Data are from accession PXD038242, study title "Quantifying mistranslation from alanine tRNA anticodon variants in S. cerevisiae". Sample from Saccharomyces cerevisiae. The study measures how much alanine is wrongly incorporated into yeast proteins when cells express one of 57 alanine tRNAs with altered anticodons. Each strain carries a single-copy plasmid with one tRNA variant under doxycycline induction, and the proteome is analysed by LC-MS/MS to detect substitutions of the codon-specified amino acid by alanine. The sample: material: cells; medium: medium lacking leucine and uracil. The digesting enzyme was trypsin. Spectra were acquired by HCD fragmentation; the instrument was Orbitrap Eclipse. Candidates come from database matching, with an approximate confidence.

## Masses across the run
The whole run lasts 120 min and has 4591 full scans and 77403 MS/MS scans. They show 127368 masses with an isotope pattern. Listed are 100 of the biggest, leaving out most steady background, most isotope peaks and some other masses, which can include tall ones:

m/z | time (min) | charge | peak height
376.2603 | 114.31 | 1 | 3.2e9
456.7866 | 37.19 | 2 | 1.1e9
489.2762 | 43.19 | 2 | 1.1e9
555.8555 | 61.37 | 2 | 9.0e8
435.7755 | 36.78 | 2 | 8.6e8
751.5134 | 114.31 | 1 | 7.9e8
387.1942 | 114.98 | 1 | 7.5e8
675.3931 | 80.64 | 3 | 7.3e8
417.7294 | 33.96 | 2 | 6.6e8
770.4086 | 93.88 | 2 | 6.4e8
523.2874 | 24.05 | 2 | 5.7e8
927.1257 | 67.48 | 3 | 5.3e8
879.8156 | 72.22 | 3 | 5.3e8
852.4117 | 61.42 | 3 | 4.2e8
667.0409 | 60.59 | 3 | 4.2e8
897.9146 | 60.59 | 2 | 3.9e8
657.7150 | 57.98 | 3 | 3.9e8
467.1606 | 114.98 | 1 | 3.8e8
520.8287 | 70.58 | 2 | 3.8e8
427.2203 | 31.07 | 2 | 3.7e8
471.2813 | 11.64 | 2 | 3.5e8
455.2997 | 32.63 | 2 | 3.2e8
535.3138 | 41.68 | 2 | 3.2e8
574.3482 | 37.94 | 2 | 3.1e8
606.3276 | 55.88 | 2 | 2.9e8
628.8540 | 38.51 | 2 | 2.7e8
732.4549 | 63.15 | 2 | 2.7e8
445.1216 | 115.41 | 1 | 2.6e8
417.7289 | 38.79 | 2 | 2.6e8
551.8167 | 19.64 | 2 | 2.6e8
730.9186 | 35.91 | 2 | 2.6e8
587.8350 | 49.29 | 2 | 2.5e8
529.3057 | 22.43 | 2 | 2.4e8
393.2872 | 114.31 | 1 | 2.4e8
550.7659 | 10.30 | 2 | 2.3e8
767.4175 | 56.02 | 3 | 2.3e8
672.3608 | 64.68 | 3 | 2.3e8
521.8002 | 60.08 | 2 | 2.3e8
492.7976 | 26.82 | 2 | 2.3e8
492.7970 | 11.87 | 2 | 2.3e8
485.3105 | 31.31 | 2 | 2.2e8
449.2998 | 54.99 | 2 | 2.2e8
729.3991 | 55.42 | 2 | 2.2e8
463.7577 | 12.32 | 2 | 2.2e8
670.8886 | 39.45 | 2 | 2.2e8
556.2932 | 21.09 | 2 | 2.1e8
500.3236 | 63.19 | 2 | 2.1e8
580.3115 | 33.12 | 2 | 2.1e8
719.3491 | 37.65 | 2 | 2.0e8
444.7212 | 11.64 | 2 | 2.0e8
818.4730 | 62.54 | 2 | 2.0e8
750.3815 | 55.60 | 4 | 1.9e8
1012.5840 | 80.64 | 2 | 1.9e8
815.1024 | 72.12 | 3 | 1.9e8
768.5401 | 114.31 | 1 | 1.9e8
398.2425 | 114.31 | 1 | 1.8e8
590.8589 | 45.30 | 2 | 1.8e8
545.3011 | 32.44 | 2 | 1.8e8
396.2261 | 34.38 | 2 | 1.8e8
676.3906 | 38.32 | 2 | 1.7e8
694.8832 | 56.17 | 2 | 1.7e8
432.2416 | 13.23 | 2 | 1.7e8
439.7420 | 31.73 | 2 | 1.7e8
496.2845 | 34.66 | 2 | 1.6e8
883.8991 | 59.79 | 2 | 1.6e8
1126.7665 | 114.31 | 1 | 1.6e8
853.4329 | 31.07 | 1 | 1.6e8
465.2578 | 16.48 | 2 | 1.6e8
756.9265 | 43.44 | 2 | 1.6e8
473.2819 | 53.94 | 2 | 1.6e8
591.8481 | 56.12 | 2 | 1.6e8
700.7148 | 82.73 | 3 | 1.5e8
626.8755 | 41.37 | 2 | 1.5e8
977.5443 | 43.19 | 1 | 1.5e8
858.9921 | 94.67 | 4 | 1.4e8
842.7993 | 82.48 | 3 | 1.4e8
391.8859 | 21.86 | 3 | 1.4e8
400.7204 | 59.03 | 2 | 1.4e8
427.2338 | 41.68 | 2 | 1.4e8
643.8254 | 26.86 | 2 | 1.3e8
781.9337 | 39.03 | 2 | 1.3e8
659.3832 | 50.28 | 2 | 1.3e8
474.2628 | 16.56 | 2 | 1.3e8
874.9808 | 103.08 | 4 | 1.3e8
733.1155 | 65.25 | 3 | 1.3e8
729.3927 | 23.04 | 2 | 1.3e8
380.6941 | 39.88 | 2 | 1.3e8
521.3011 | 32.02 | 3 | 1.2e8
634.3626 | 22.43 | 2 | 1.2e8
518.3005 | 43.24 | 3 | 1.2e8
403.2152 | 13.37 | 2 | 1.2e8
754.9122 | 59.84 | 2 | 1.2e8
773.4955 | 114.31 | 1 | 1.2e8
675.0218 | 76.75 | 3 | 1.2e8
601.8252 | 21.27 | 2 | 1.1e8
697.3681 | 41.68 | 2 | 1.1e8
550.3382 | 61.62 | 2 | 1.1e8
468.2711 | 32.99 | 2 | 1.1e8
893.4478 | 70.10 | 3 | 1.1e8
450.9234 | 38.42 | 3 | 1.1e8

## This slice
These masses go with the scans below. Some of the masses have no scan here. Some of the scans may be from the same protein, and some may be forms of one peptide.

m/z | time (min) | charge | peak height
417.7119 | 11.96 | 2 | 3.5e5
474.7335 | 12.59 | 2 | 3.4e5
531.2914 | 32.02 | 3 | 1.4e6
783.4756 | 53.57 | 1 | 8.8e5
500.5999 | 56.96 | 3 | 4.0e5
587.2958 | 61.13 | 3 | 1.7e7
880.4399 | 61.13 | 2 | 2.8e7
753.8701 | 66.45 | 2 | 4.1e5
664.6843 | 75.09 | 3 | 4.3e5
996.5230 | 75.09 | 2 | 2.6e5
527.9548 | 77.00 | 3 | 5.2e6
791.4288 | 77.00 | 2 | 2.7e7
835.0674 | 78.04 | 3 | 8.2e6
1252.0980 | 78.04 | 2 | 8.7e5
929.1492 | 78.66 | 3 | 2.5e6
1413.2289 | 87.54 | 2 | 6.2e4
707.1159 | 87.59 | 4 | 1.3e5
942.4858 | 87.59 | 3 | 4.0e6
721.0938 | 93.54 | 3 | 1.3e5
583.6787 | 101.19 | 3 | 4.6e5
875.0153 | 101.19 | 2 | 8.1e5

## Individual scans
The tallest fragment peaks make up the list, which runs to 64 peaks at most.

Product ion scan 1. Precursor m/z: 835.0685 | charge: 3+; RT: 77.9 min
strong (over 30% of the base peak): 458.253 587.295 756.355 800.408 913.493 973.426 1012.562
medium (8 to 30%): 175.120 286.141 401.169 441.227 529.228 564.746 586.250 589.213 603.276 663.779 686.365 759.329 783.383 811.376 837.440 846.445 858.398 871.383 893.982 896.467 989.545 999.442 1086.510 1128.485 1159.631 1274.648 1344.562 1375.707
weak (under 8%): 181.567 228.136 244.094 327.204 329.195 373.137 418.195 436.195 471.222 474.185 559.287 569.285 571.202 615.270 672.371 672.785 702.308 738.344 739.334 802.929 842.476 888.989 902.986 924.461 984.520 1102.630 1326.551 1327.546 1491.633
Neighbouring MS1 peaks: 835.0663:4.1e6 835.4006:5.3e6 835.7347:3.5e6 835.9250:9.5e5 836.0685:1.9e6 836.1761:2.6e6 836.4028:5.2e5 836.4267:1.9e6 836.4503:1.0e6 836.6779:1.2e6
Call: [+42.0106]-KDDQGK[+42.0106]DQETDFVLNVEPWR [50%]; K[+42.0106]DDQGK[+42.0106]DQETDFVLNVEPWR [10%]; another sequence or form [40%]
Protein: 3-isopropylmalate dehydratase (LEU1, P07264), if the peptide is right
Ions assigned for the leading candidate:
175.120,y1
458.253,y3
587.295,y4
686.365,y5
800.408,y6
913.493,y7
1012.562,y8
1159.631,y9
1274.648,y10
1375.707,y11
286.141,b2
401.169,b3
529.228,b4
586.250,b5
756.355,b6
871.383,b7
436.195,b7^2
999.442,b8
1128.485,b9
564.746,b9^2
615.270,b10^2
1344.562,b11
672.785,b11^2
1491.633,b12
441.227,y3-NH3
569.285,y4-H2O
783.383,y6-NH3
896.467,y7-NH3
738.344,b6-H2O
739.334,b6-NH3
1326.551,b11-H2O
663.779,b11-H2O^2
228.136,internal GK[+42.0106]
244.094,internal DQ
327.204,internal VLN
373.137,internal DQE
471.222,internal DQGK[+42.0106]
474.185,internal DQET
1327.546,b11-H2O isotope

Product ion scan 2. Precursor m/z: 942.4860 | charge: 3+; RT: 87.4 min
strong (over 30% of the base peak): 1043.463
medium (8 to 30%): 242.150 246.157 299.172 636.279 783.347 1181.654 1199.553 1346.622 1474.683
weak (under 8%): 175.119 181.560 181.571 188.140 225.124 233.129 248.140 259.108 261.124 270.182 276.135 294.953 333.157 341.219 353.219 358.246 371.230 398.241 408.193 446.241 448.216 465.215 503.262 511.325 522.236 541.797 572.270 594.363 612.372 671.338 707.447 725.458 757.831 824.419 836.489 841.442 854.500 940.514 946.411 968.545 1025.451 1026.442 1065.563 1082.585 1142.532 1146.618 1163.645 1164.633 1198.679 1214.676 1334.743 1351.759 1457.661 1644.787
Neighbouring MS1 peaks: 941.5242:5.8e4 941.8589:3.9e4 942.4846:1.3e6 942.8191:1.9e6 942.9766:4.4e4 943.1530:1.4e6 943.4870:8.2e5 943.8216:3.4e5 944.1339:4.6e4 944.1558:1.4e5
Call: LQVK[+42.0106]TLENNVK[+42.0106]QFGVPYFGMSDAR [90%]
Protein: 3-isopropylmalate dehydratase (LEU1, P07264)
Ions assigned:
175.119,y1
246.157,y2
448.216,y4
636.279,y6
783.347,y7
946.411,y8
1043.463,y9
522.236,y9^2
1142.532,y10
1199.553,y11
1346.622,y12
1474.683,y13
1644.787,y14
242.150,b2
341.219,b3
511.325,b4
612.372,b5
725.458,b6
854.500,b7
968.545,b8
1082.585,b9
541.797,b9^2
1181.654,b10
1351.759,b11
940.514,b16^2
1025.451,y9-H2O
1026.442,y9-NH3
1457.661,y13-NH3
225.124,b2-NH3
594.363,b5-H2O
707.447,b6-H2O
836.489,b7-H2O
1065.563,b9-NH3
1163.645,b10-H2O
1164.633,b10-NH3
1334.743,b11-NH3
233.129,internal PY-CO
248.140,internal QF-CO
261.124,internal PY
270.182,internal VK[+42.0106]
276.135,internal QF
299.172,internal K[+42.0106]Q
333.157,internal QFG
353.219,internal VK[+42.0106]T-H2O
371.230,internal VK[+42.0106]T
398.241,internal QVK[+42.0106]
408.193,internal PYF
446.241,internal K[+42.0106]QF
465.215,internal PYFG
503.262,internal K[+42.0106]QFG

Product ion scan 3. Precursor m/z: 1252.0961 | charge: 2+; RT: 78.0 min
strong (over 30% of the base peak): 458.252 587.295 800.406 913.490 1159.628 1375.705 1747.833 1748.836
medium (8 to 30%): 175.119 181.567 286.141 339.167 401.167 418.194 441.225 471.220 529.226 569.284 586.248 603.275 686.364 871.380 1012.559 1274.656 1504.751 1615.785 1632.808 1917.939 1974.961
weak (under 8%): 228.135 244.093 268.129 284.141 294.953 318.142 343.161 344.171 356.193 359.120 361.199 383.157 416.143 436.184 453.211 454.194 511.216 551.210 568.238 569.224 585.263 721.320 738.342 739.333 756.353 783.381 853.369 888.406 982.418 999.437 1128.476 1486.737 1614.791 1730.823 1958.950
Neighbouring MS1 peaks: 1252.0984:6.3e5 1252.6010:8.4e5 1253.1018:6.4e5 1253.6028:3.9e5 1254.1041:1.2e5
Call: K[+42.0106]DDQGK[+42.0106]DQETDFVLNVEPWR [85%]; another sequence or form [15%]
Protein: 3-isopropylmalate dehydratase (LEU1, P07264)
Ions assigned:
175.119,y1
361.199,y2
458.252,y3
587.295,y4
686.364,y5
800.406,y6
913.490,y7
1012.559,y8
1159.628,y9
1274.656,y10
1375.705,y11
1504.751,y12
1632.808,y13
1747.833,y14
1917.939,y15
1974.961,y16
286.141,b2
401.167,b3
529.226,b4
586.248,b5
756.353,b6
871.380,b7
999.437,b8
1128.476,b9
344.171,y2-NH3
441.225,y3-NH3
569.284,y4-H2O
783.381,y6-NH3
1486.737,y12-H2O
1614.791,y13-H2O
1615.785,y13-NH3
268.129,b2-H2O
383.157,b3-H2O
511.216,b4-H2O
568.238,b5-H2O
569.224,b5-NH3
738.342,b6-H2O
739.333,b6-NH3
853.369,b7-H2O
982.418,b8-NH3
228.135,internal GK[+42.0106]
244.093,internal DQ
284.141,internal PW
343.161,internal GK[+42.0106]D
356.193,internal QGK[+42.0106]
359.120,internal DDQ
416.143,internal DDQG
471.220,internal DQGK[+42.0106]
1748.836,y14 isotope

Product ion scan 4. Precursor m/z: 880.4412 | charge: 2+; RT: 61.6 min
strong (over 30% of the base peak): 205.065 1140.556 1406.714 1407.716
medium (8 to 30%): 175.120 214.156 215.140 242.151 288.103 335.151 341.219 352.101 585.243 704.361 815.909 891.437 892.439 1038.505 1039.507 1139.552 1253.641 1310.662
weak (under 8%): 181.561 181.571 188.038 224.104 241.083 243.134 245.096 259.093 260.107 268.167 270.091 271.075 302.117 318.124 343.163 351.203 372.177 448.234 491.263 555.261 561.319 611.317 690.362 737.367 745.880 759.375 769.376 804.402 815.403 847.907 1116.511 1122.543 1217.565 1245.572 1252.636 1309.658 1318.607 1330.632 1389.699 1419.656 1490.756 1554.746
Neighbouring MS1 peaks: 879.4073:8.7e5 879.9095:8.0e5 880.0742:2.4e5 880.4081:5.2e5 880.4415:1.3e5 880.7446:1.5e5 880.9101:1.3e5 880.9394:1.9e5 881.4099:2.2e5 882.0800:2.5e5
Call: K[+42.0106]AVTTTFDK[+42.0106]VHQDW [40%]; another sequence or form [60%]
Protein: 3-isopropylmalate dehydratase (LEU1, P07264), if the peptide is right
Ions assigned:
585.243,y4
1116.511,y8
1217.565,y9
1318.607,y10
1419.656,y11
242.151,b2
341.219,b3
302.117,y2-H2O
214.156,a2

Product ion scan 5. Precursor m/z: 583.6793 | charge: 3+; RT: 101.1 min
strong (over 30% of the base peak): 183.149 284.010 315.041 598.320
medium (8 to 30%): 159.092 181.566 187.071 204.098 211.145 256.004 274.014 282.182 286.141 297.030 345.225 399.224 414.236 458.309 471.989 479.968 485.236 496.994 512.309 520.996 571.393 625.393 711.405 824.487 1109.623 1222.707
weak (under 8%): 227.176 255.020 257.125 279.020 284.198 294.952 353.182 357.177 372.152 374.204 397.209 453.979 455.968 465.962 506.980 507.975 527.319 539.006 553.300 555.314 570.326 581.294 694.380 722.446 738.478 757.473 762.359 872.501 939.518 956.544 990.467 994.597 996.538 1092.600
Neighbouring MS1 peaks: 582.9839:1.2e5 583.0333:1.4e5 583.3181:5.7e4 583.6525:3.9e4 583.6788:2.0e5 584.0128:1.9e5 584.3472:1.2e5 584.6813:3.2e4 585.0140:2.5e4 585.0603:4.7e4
Call: LDQQIIIDK[+42.0106]LIPIAN [99%]
Protein: 3-isopropylmalate dehydratase (LEU1, P07264)
Ions assigned:
204.098,y2
414.236,y4
527.319,y5
357.177,b3
485.236,b4
598.320,b5
711.405,b6
824.487,b7
939.518,b8
1109.623,b9
555.314,b9^2
1222.707,b10
187.071,y2-NH3
397.209,y4-NH3
581.294,b5-NH3
694.380,b6-NH3
1092.600,b9-NH3
570.326,a5
282.182,internal PIA
372.152,internal DQQ
399.224,internal IDK[+42.0106]
512.309,internal IIDK[+42.0106]

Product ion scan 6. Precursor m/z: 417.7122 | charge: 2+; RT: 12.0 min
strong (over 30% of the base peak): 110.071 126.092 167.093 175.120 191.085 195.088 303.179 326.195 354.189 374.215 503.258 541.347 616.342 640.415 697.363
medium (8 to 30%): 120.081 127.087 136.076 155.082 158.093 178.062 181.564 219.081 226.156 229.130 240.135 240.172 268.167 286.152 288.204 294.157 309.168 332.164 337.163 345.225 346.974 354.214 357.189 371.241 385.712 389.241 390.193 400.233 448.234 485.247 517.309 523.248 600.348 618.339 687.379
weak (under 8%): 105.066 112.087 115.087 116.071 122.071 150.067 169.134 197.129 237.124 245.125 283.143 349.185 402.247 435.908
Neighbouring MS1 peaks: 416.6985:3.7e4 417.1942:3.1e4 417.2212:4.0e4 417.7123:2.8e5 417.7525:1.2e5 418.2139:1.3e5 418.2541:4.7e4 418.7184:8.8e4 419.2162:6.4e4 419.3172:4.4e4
Call: M[+15.9949]AIEAGAR [99%]
Protein: 3-isopropylmalate dehydratase (LEU1, P07264)
Ions assigned:
175.120,y1
303.179,y3
374.215,y4
503.258,y5
616.342,y6
687.379,y7
219.081,b2
332.164,b3
158.093,y1-NH3
229.130,y2-NH3
286.152,y3-NH3
357.189,y4-NH3
485.247,y5-H2O
155.082,b2-CH4SO
268.167,b3-CH4SO
191.085,a2
385.712,precursor-CH4SO^2
112.087,Imm-R-NH3

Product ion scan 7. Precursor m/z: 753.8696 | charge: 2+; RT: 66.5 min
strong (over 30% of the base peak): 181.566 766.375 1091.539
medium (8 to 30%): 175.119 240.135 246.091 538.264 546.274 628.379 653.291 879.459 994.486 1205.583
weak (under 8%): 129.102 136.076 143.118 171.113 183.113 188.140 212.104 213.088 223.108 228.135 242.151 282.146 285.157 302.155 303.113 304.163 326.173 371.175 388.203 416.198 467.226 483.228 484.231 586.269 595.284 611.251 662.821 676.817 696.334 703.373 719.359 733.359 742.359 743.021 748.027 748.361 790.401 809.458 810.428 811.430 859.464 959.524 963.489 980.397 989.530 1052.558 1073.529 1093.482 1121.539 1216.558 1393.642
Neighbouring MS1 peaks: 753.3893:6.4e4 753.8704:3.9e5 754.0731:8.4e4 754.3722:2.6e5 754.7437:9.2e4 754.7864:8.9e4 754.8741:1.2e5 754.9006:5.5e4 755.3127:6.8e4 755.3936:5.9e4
Call: LGMNPDILDAYER [99%]
Protein: 3-isopropylmalate dehydratase (LEU1, P07264)
Ions assigned:
175.119,y1
304.163,y2
467.226,y3
538.264,y4
653.291,y5
766.375,y6
879.459,y7
994.486,y8
1091.539,y9
546.274,y9^2
1205.583,y10
1393.642,y12
171.113,b2
302.155,b3
416.198,b4
748.361,y6-H2O
1073.529,y9-H2O
611.251,b6-NH3
143.118,a2
388.203,a4
212.104,internal NP
213.088,internal PD
246.091,internal MN
303.113,internal GMN
326.173,internal PDI
136.076,Imm-Y

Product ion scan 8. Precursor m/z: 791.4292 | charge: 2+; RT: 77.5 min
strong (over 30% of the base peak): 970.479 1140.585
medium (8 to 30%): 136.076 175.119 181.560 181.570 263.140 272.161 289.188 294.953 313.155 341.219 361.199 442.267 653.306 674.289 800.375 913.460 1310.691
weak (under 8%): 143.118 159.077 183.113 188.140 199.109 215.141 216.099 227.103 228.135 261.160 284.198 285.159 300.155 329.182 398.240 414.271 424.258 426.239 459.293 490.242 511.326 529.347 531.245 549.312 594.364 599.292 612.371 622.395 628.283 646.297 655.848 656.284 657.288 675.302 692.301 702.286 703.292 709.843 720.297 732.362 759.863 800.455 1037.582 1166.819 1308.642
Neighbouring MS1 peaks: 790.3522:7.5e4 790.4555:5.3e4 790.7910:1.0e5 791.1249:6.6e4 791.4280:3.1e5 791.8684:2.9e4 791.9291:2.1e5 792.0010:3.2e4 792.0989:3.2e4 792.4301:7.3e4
Call: TGLK[+42.0106]K[+42.0106]GLFYEWR [90%]
Protein: 3-isopropylmalate dehydratase (LEU1, P07264)
Ions assigned:
175.119,y1
361.199,y2
490.242,y3
653.306,y4
800.375,y5
913.460,y6
970.479,y7
1140.585,y8
1310.691,y9
655.848,y9^2
159.077,b2
272.161,b3
442.267,b4
612.371,b5
424.258,b4-H2O
594.364,b5-H2O
414.271,a4
228.135,internal K[+42.0106]G
261.160,internal LF
284.198,internal LK[+42.0106]
341.219,internal K[+42.0106]K[+42.0106]
398.240,internal K[+42.0106]K[+42.0106]G
511.326,internal GLK[+42.0106]K[+42.0106]
136.076,Imm-Y
143.118,Imm-K(ac)

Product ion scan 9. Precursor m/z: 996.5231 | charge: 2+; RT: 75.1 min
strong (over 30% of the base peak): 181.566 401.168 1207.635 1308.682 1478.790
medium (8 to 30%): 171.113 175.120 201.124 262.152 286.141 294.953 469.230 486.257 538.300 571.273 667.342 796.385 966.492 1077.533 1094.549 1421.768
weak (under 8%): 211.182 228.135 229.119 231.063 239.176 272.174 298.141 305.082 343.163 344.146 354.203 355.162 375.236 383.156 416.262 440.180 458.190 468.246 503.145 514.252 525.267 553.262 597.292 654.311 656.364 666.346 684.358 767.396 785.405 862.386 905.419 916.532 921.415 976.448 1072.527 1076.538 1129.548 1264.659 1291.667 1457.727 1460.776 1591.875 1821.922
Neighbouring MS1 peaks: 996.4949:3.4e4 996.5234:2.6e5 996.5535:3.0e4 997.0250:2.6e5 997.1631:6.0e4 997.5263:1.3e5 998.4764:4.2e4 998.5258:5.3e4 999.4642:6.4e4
Call: GLDDIGITLQK[+42.0106]EEYISR [99%]
Protein: 3-isopropylmalate dehydratase (LEU1, P07264)
Ions assigned:
175.120,y1
262.152,y2
375.236,y3
538.300,y4
667.342,y5
796.385,y6
966.492,y7
1094.549,y8
1207.635,y9
1308.682,y10
1421.768,y11
1478.790,y12
1591.875,y13
1821.922,y15
171.113,b2
286.141,b3
401.168,b4
514.252,b5
571.273,b6
684.358,b7
785.405,b8
1076.538,y8-H2O
1077.533,y8-NH3
1291.667,y10-NH3
1460.776,y12-H2O
383.156,b4-H2O
553.262,b6-H2O
666.346,b7-H2O
767.396,b8-H2O
486.257,a5
656.364,a7
201.124,internal IS
229.119,internal LD
231.063,internal DD
344.146,internal LDD

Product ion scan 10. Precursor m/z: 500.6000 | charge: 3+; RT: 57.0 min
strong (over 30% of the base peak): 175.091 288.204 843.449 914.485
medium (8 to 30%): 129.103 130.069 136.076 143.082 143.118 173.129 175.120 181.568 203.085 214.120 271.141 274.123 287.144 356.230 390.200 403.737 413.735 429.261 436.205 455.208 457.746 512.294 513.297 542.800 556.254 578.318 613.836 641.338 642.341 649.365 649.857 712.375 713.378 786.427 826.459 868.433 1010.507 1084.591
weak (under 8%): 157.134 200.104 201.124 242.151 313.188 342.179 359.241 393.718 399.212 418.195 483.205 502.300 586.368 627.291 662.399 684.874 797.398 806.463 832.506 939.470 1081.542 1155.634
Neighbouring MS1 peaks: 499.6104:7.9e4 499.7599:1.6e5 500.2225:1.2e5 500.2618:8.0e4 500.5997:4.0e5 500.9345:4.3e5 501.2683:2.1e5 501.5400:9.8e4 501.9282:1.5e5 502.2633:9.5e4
Call: MAAAAGIAGHFVDIR [99%]
Protein: 3-isopropylmalate dehydratase (LEU1, P07264)
Ions assigned:
175.120,y1
288.204,y2
502.300,y4
649.365,y5
786.427,y6
393.718,y6^2
843.449,y7
914.485,y8
457.746,y8^2
1084.591,y10
542.800,y10^2
1155.634,y11
578.318,y11^2
613.836,y12^2
684.874,y14^2
203.085,b2
274.123,b3
455.208,b6-H2O
175.091,a2
143.082,internal AA
200.104,internal AAG
214.120,internal AAA
242.151,internal AGI
271.141,internal AAAG
313.188,internal AAGI

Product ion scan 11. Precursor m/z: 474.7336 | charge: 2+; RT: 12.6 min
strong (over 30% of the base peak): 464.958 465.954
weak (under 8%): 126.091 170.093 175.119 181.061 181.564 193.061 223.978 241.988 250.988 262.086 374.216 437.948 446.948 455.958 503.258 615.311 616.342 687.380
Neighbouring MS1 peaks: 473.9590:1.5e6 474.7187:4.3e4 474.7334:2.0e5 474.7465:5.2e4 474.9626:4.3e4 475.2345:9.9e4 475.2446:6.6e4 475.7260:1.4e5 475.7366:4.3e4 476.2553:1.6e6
Against scan 6, this peptide measures about 114.04 Da heavier. Shared peaks include scan 6's y1, y4, y5, y6 and y7.
Call: NM[+15.9949]AIEAGAR [90%]
Protein: 3-isopropylmalate dehydratase (LEU1, P07264)
Ions assigned:
175.119,y1
374.216,y4
503.258,y5
616.342,y6
687.380,y7
262.086,b2

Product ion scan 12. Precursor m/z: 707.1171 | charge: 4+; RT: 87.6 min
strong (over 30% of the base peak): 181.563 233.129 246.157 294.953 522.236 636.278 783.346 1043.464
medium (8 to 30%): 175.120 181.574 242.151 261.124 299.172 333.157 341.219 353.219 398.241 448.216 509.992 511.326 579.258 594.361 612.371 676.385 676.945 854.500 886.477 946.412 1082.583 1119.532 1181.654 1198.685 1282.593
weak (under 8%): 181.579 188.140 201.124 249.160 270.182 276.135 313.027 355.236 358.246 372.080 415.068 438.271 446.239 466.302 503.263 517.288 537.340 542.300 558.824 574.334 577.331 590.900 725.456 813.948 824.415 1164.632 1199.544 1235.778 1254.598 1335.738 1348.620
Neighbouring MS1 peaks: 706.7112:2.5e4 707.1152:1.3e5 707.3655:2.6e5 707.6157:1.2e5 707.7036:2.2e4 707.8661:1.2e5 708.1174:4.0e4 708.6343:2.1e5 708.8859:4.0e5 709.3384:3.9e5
Same neutral mass as scan 2, at another charge and at about the same time. Shared peaks include that scan's y2, y4, y6, y7, y8, y9, y9^2 and y11.
Call: LQVK[+42.0106]TLENNVK[+42.0106]QFGVPYFGMSDAR [90%]
Protein: 3-isopropylmalate dehydratase (LEU1, P07264)
Ions assigned:
175.120,y1
246.157,y2
448.216,y4
579.258,y5
636.278,y6
783.346,y7
946.412,y8
1043.464,y9
522.236,y9^2
1199.544,y11
242.151,b2
341.219,b3
511.326,b4
612.371,b5
725.456,b6
854.500,b7
1082.583,b9
1181.654,b10
676.385,b11^2
813.948,b13^2
594.361,b5-H2O
1164.632,b10-NH3
233.129,internal PY-CO
261.124,internal PY
270.182,internal VK[+42.0106]
276.135,internal QF
299.172,internal K[+42.0106]Q
333.157,internal QFG
398.241,internal QVK[+42.0106]
446.239,internal K[+42.0106]QF
503.263,internal K[+42.0106]QFG

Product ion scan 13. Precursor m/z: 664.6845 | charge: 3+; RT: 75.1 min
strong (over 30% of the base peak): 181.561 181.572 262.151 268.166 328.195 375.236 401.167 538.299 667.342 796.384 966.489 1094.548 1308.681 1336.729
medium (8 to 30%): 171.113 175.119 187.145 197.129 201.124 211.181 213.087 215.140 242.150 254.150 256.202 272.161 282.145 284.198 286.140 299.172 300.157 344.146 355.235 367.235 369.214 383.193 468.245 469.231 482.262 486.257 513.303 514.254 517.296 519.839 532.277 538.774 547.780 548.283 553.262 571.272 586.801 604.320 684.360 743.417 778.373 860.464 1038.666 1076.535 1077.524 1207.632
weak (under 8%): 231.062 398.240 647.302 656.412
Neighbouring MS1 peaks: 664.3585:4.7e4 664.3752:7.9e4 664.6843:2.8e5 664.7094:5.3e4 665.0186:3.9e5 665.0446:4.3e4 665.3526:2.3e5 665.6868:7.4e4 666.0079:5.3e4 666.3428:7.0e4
Same neutral mass as scan 9, in a different charge state and at about the same time. The peaks in common include scan 9's y3, y4, y5, y6, y7, y8, y9 and y10.
Call: GLDDIGITLQK[+42.0106]EEYISR [99%]
Protein: 3-isopropylmalate dehydratase (LEU1, P07264)
Ions assigned:
175.119,y1
262.151,y2
375.236,y3
538.299,y4
667.342,y5
796.384,y6
966.489,y7
1094.548,y8
547.780,y8^2
1207.632,y9
604.320,y9^2
1308.681,y10
171.113,b2
286.140,b3
401.167,b4
514.254,b5
571.272,b6
684.360,b7
778.373,y6-H2O
1076.535,y8-H2O
1077.524,y8-NH3
538.774,y8-H2O^2
553.262,b6-H2O
486.257,a5
187.145,internal IT-CO
197.129,internal IT-H2O
201.124,internal IS
215.140,internal IT
231.062,internal DD
242.150,internal LQ
254.150,internal GIT-H2O
272.161,internal GIT
282.145,internal K[+42.0106]E-H2O
284.198,internal IGI
299.172,internal QK[+42.0106]
300.157,internal K[+42.0106]E
344.146,internal LDD
513.303,internal TLQK[+42.0106]
548.283,y8^2 isotope

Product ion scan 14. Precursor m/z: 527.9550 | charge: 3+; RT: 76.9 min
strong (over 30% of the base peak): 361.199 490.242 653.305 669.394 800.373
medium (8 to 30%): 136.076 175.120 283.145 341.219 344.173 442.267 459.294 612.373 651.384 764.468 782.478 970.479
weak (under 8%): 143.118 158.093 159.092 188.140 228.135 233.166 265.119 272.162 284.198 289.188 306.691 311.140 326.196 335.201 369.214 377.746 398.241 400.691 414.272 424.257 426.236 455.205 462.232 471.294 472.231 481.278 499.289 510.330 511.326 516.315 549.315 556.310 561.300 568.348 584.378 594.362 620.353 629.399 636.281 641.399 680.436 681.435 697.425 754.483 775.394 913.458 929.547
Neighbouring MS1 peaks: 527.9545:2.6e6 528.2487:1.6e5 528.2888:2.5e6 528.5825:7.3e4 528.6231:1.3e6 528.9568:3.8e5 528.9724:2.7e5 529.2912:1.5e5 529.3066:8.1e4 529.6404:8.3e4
The same neutral mass as scan 8, at another charge. Shared peaks include that scan's b5, y1, y2, y3, y4, y5, y6 and y7.
Call: TGLK[+42.0106]K[+42.0106]GLFYEWR [80%]; [+42.0106]-TGLKK[+42.0106]GLFYEWR [5%]; another sequence or form [15%]
Protein: 3-isopropylmalate dehydratase (LEU1, P07264)
Ions assigned for the leading candidate:
175.120,y1
361.199,y2
490.242,y3
653.305,y4
800.373,y5
400.691,y5^2
913.458,y6
970.479,y7
272.162,b3
442.267,b4
612.373,b5
306.691,b5^2
669.394,b6
335.201,b6^2
782.478,b7
929.547,b8
158.093,y1-NH3
344.173,y2-NH3
472.231,y3-H2O
636.281,y4-NH3
424.257,b4-H2O
594.362,b5-H2O
651.384,b6-H2O
326.196,b6-H2O^2
764.468,b7-H2O
414.272,a4
584.378,a5
641.399,a6
754.483,a7
228.135,internal K[+42.0106]G
283.145,internal FY-CO
284.198,internal LK[+42.0106]
311.140,internal FY
341.219,internal K[+42.0106]K[+42.0106]
398.241,internal K[+42.0106]K[+42.0106]G
511.326,internal GLK[+42.0106]K[+42.0106]
136.076,Imm-Y
143.118,Imm-K(ac)
159.092,Imm-W

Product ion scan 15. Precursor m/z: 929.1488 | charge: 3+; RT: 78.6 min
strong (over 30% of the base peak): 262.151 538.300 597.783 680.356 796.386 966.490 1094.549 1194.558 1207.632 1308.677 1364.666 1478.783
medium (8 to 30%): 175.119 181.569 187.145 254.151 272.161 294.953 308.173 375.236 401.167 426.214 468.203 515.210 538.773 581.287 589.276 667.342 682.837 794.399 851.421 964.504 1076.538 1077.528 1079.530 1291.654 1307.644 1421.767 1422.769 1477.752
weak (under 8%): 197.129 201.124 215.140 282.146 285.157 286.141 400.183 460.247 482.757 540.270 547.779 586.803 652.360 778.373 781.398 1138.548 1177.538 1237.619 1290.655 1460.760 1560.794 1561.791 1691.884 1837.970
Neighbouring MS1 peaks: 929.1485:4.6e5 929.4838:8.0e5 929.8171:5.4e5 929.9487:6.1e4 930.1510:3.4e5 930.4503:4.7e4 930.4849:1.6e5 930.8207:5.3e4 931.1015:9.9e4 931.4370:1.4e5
Against scan 13, this peptide measures about 793.39 Da heavier. Shared peaks include that scan's y4, y5, y6, y7, y8, y8^2, y9 and y10. Moved by the same mass: scan 13's b2 to 964.504 (b8 here), b3 to 1079.530 (b9 here), b4 to 1194.558 (b10 here), b5 to 1307.644 (b11 here), b6 to 1364.666 (b12 here).
Call: K[+42.0106]HC[+57.0215]LVNGLDDIGITLQK[+42.0106]EEYISR [90%]
Protein: 3-isopropylmalate dehydratase (LEU1, P07264)
Ions assigned:
175.119,y1
262.151,y2
375.236,y3
538.300,y4
667.342,y5
796.386,y6
966.490,y7
1094.549,y8
547.779,y8^2
1207.632,y9
1308.677,y10
1421.767,y11
1478.783,y12
308.173,b2
468.203,b3
581.287,b4
680.356,b5
794.399,b6
851.421,b7
426.214,b7^2
964.504,b8
482.757,b8^2
1079.530,b9
540.270,b9^2
1194.558,b10
597.783,b10^2
1307.644,b11
1364.666,b12
682.837,b12^2
1477.752,b13
1691.884,b15
778.373,y6-H2O
1076.538,y8-H2O
1077.528,y8-NH3
538.773,y8-H2O^2
1291.654,y10-NH3
1177.538,b10-NH3
589.276,b10-NH3^2
1560.794,b14-H2O
652.360,a5
187.145,internal IT-CO
197.129,internal IT-H2O
201.124,internal IS
215.140,internal IT
254.151,internal GIT-H2O
272.161,internal GIT
285.157,internal NGL
286.141,internal GLD
400.183,internal NGLD
401.167,internal GLDD
1422.769,y11 isotope
1561.791,b14-H2O isotope

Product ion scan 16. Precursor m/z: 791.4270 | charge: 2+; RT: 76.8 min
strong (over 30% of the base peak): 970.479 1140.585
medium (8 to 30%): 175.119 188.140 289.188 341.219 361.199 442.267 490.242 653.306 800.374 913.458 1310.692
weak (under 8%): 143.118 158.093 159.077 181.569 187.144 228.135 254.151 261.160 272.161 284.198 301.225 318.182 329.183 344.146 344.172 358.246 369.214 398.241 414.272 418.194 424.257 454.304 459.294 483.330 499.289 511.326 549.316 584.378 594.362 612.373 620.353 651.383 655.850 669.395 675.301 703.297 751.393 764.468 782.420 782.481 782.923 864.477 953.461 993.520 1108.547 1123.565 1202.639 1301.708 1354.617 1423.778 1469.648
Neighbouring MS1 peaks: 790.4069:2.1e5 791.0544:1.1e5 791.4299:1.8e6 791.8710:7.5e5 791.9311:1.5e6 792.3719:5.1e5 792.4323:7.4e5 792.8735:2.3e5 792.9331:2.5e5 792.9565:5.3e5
The same precursor as scan 8. Shared peaks include scan 8's y3, y4, y5, y6, y7, y8, y9 and y9^2.
Call: TGLK[+42.0106]K[+42.0106]GLFYEWR [90%]
Protein: 3-isopropylmalate dehydratase (LEU1, P07264)
Ions assigned:
175.119,y1
361.199,y2
490.242,y3
653.306,y4
800.374,y5
913.458,y6
970.479,y7
1140.585,y8
1310.692,y9
655.850,y9^2
1423.778,y10
159.077,b2
272.161,b3
442.267,b4
612.373,b5
669.395,b6
782.481,b7
158.093,y1-NH3
344.172,y2-NH3
953.461,y7-NH3
1123.565,y8-NH3
254.151,b3-H2O
424.257,b4-H2O
594.362,b5-H2O
651.383,b6-H2O
764.468,b7-H2O
414.272,a4
584.378,a5
782.420,precursor-H2O^2
228.135,internal K[+42.0106]G
261.160,internal LF
284.198,internal LK[+42.0106]
318.182,internal GLF
341.219,internal K[+42.0106]K[+42.0106]
398.241,internal K[+42.0106]K[+42.0106]G
454.304,internal LK[+42.0106]K[+42.0106]
511.326,internal GLK[+42.0106]K[+42.0106]
143.118,Imm-K(ac)
782.923,precursor-H2O^2 isotope

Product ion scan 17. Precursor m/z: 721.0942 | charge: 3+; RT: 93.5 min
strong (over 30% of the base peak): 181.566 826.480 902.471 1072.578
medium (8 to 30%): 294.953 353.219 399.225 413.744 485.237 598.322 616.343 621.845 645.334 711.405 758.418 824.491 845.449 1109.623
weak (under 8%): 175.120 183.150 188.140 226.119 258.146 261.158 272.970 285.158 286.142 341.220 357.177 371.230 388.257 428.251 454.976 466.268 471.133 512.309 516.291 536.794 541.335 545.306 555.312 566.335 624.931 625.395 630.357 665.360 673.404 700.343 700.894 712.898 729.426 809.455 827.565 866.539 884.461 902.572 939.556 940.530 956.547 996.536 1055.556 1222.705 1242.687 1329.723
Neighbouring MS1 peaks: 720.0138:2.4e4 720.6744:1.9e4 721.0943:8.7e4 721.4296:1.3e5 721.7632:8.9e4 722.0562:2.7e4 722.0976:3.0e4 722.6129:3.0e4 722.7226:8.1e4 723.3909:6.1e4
Call: LDQQIIIDK[+42.0106]LIPIANK[+42.0106]GGK [50%]; LDQQIIIDK[+42.0106]LIPIANKGGK[+42.0106] [40%]
Protein: 3-isopropylmalate dehydratase (LEU1, P07264)
Ions assigned for the leading candidate:
261.158,y3
545.306,y5
616.343,y6
729.426,y7
826.480,y8
413.744,y8^2
939.556,y9
357.177,b3
485.237,b4
598.322,b5
711.405,b6
824.491,b7
1109.623,b9
555.312,b9^2
1222.705,b10
809.455,y8-NH3
285.158,internal K[+42.0106]GG
399.225,internal IDK[+42.0106]
512.309,internal IIDK[+42.0106]
566.335,internal PIANK[+42.0106]

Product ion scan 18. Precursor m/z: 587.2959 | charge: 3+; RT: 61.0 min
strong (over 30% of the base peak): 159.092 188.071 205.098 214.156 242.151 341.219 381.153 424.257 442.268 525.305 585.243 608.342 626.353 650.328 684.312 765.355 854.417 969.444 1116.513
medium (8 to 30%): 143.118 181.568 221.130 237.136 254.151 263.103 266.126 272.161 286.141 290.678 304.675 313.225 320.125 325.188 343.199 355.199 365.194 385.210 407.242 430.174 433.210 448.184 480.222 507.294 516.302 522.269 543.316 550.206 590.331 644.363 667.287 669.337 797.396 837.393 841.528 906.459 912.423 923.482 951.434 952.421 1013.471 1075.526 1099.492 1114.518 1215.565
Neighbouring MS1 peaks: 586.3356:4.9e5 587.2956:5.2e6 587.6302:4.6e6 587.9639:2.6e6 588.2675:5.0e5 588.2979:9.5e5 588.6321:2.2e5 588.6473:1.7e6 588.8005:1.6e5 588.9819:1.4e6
Call: K[+42.0106]AVTTTFDK[+42.0106]VHQDW [90%]
Protein: 3-isopropylmalate dehydratase (LEU1, P07264)
Ions assigned:
205.098,y1
320.125,y2
448.184,y3
585.243,y4
684.312,y5
854.417,y6
969.444,y7
1116.513,y8
242.151,b2
341.219,b3
442.268,b4
543.316,b5
272.161,b5^2
644.363,b6
906.459,b8
430.174,y3-H2O
667.287,y5-NH3
837.393,y6-NH3
951.434,y7-H2O
952.421,y7-NH3
1099.492,y8-NH3
424.257,b4-H2O
525.305,b5-H2O
626.353,b6-H2O
143.118,a1
214.156,a2
313.225,a3
237.136,internal VH
263.103,internal FD
266.126,internal HQ
286.141,internal DK[+42.0106]
365.194,internal VHQ
381.153,internal HQD
385.210,internal DK[+42.0106]V
407.242,internal K[+42.0106]VH
433.210,internal FDK[+42.0106]
480.222,internal VHQD
522.269,internal DK[+42.0106]VH
159.092,Imm-W

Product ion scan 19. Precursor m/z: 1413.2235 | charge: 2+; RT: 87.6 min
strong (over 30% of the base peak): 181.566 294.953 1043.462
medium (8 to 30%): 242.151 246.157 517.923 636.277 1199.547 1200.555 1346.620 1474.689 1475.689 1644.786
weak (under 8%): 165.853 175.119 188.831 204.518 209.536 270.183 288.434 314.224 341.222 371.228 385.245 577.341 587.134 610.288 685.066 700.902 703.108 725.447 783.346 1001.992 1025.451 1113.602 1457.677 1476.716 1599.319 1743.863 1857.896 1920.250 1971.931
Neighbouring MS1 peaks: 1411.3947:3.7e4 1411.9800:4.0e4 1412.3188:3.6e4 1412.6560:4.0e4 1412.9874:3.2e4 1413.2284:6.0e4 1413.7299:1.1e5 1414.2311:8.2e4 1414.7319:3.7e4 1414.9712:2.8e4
Same neutral mass as scan 2, in a different charge state and at about the same time. Shared peaks include scan 2's y2, y6, y7, y9, y11, y12, y13 and y14.
Call: LQVK[+42.0106]TLENNVK[+42.0106]QFGVPYFGMSDAR [90%]
Protein: 3-isopropylmalate dehydratase (LEU1, P07264)
Ions assigned:
175.119,y1
246.157,y2
636.277,y6
783.346,y7
1043.462,y9
1199.547,y11
1346.620,y12
1474.689,y13
1644.786,y14
1743.863,y15
1857.896,y16
1971.931,y17
242.151,b2
341.222,b3
725.447,b6
1025.451,y9-H2O
270.183,internal VK[+42.0106]
371.228,internal VK[+42.0106]T
385.245,internal K[+42.0106]TL
1200.555,y11 isotope
1475.689,y13 isotope

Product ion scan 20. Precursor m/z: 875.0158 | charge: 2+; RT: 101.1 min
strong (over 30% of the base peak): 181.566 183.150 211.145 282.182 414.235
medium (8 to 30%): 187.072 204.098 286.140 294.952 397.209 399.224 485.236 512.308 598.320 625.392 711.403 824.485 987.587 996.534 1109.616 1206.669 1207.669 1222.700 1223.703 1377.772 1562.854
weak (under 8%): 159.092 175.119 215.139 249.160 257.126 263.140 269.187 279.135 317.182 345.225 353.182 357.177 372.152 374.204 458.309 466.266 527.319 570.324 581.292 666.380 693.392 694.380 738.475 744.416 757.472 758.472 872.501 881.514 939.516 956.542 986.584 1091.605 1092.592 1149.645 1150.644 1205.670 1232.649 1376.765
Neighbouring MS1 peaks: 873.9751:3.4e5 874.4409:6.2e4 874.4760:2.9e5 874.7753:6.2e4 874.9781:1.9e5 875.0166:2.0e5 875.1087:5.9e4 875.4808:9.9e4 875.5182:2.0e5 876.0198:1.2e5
Same neutral mass as scan 5, in a different charge state and at about the same time. Shared peaks include scan 5's b6, b7, b8, b9, b10, y2, y4 and y5.
Call: LDQQIIIDK[+42.0106]LIPIAN [99%]
Protein: 3-isopropylmalate dehydratase (LEU1, P07264)
Ions assigned:
204.098,y2
317.182,y3
414.235,y4
527.319,y5
357.177,b3
485.236,b4
598.320,b5
711.403,b6
824.485,b7
939.516,b8
1109.616,b9
1222.700,b10
187.072,y2-NH3
397.209,y4-NH3
581.292,b5-NH3
693.392,b6-H2O
694.380,b6-NH3
1091.605,b9-H2O
1092.592,b9-NH3
1205.670,b10-NH3
570.324,a5
282.182,internal PIA
372.152,internal DQQ
399.224,internal IDK[+42.0106]
512.308,internal IIDK[+42.0106]
1223.703,b10 isotope

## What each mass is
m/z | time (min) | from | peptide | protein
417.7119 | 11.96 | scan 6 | M[+15.9949]AIEAGAR | LEU1
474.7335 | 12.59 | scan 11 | NM[+15.9949]AIEAGAR | LEU1
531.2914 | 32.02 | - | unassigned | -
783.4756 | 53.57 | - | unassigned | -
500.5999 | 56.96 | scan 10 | MAAAAGIAGHFVDIR | LEU1
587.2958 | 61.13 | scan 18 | K[+42.0106]AVTTTFDK[+42.0106]VHQDW | LEU1
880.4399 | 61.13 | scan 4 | K[+42.0106]AVTTTFDK[+42.0106]VHQDW (only a guess) | LEU1, if the peptide is right
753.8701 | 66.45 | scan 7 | LGMNPDILDAYER | LEU1
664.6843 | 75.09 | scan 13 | GLDDIGITLQK[+42.0106]EEYISR | LEU1
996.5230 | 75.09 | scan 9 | GLDDIGITLQK[+42.0106]EEYISR | LEU1
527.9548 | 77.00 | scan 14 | TGLK[+42.0106]K[+42.0106]GLFYEWR (site uncertain) | LEU1
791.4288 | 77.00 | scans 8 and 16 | TGLK[+42.0106]K[+42.0106]GLFYEWR | LEU1
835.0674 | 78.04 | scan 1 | [+42.0106]-KDDQGK[+42.0106]DQETDFVLNVEPWR (only a guess) | LEU1, if the peptide is right
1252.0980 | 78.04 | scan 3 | K[+42.0106]DDQGK[+42.0106]DQETDFVLNVEPWR | LEU1
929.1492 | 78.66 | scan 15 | K[+42.0106]HC[+57.0215]LVNGLDDIGITLQK[+42.0106]EEYISR | LEU1
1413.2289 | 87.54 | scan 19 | LQVK[+42.0106]TLENNVK[+42.0106]QFGVPYFGMSDAR | LEU1
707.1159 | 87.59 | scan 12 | LQVK[+42.0106]TLENNVK[+42.0106]QFGVPYFGMSDAR | LEU1
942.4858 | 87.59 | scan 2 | LQVK[+42.0106]TLENNVK[+42.0106]QFGVPYFGMSDAR | LEU1
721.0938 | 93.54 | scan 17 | LDQQIIIDK[+42.0106]LIPIANK[+42.0106]GGK (site uncertain) | LEU1
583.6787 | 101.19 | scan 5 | LDQQIIIDK[+42.0106]LIPIAN | LEU1
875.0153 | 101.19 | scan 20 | LDQQIIIDK[+42.0106]LIPIAN | LEU1

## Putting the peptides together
- Scans 2, 3, 5, 6, 7, 8, 9, 10, 11, 12, 13, 14, 15, 16, 17, 18, 19 and 20: 12 peptides of 3-isopropylmalate dehydratase (LEU1, P07264). These scans cover residues 94-117, 234-242, 425-437, 463-477, 580-591, 594-613, 669-687, 716-738 and 766-779 of its 779 residues. Scans 1 and 4 may belong here too.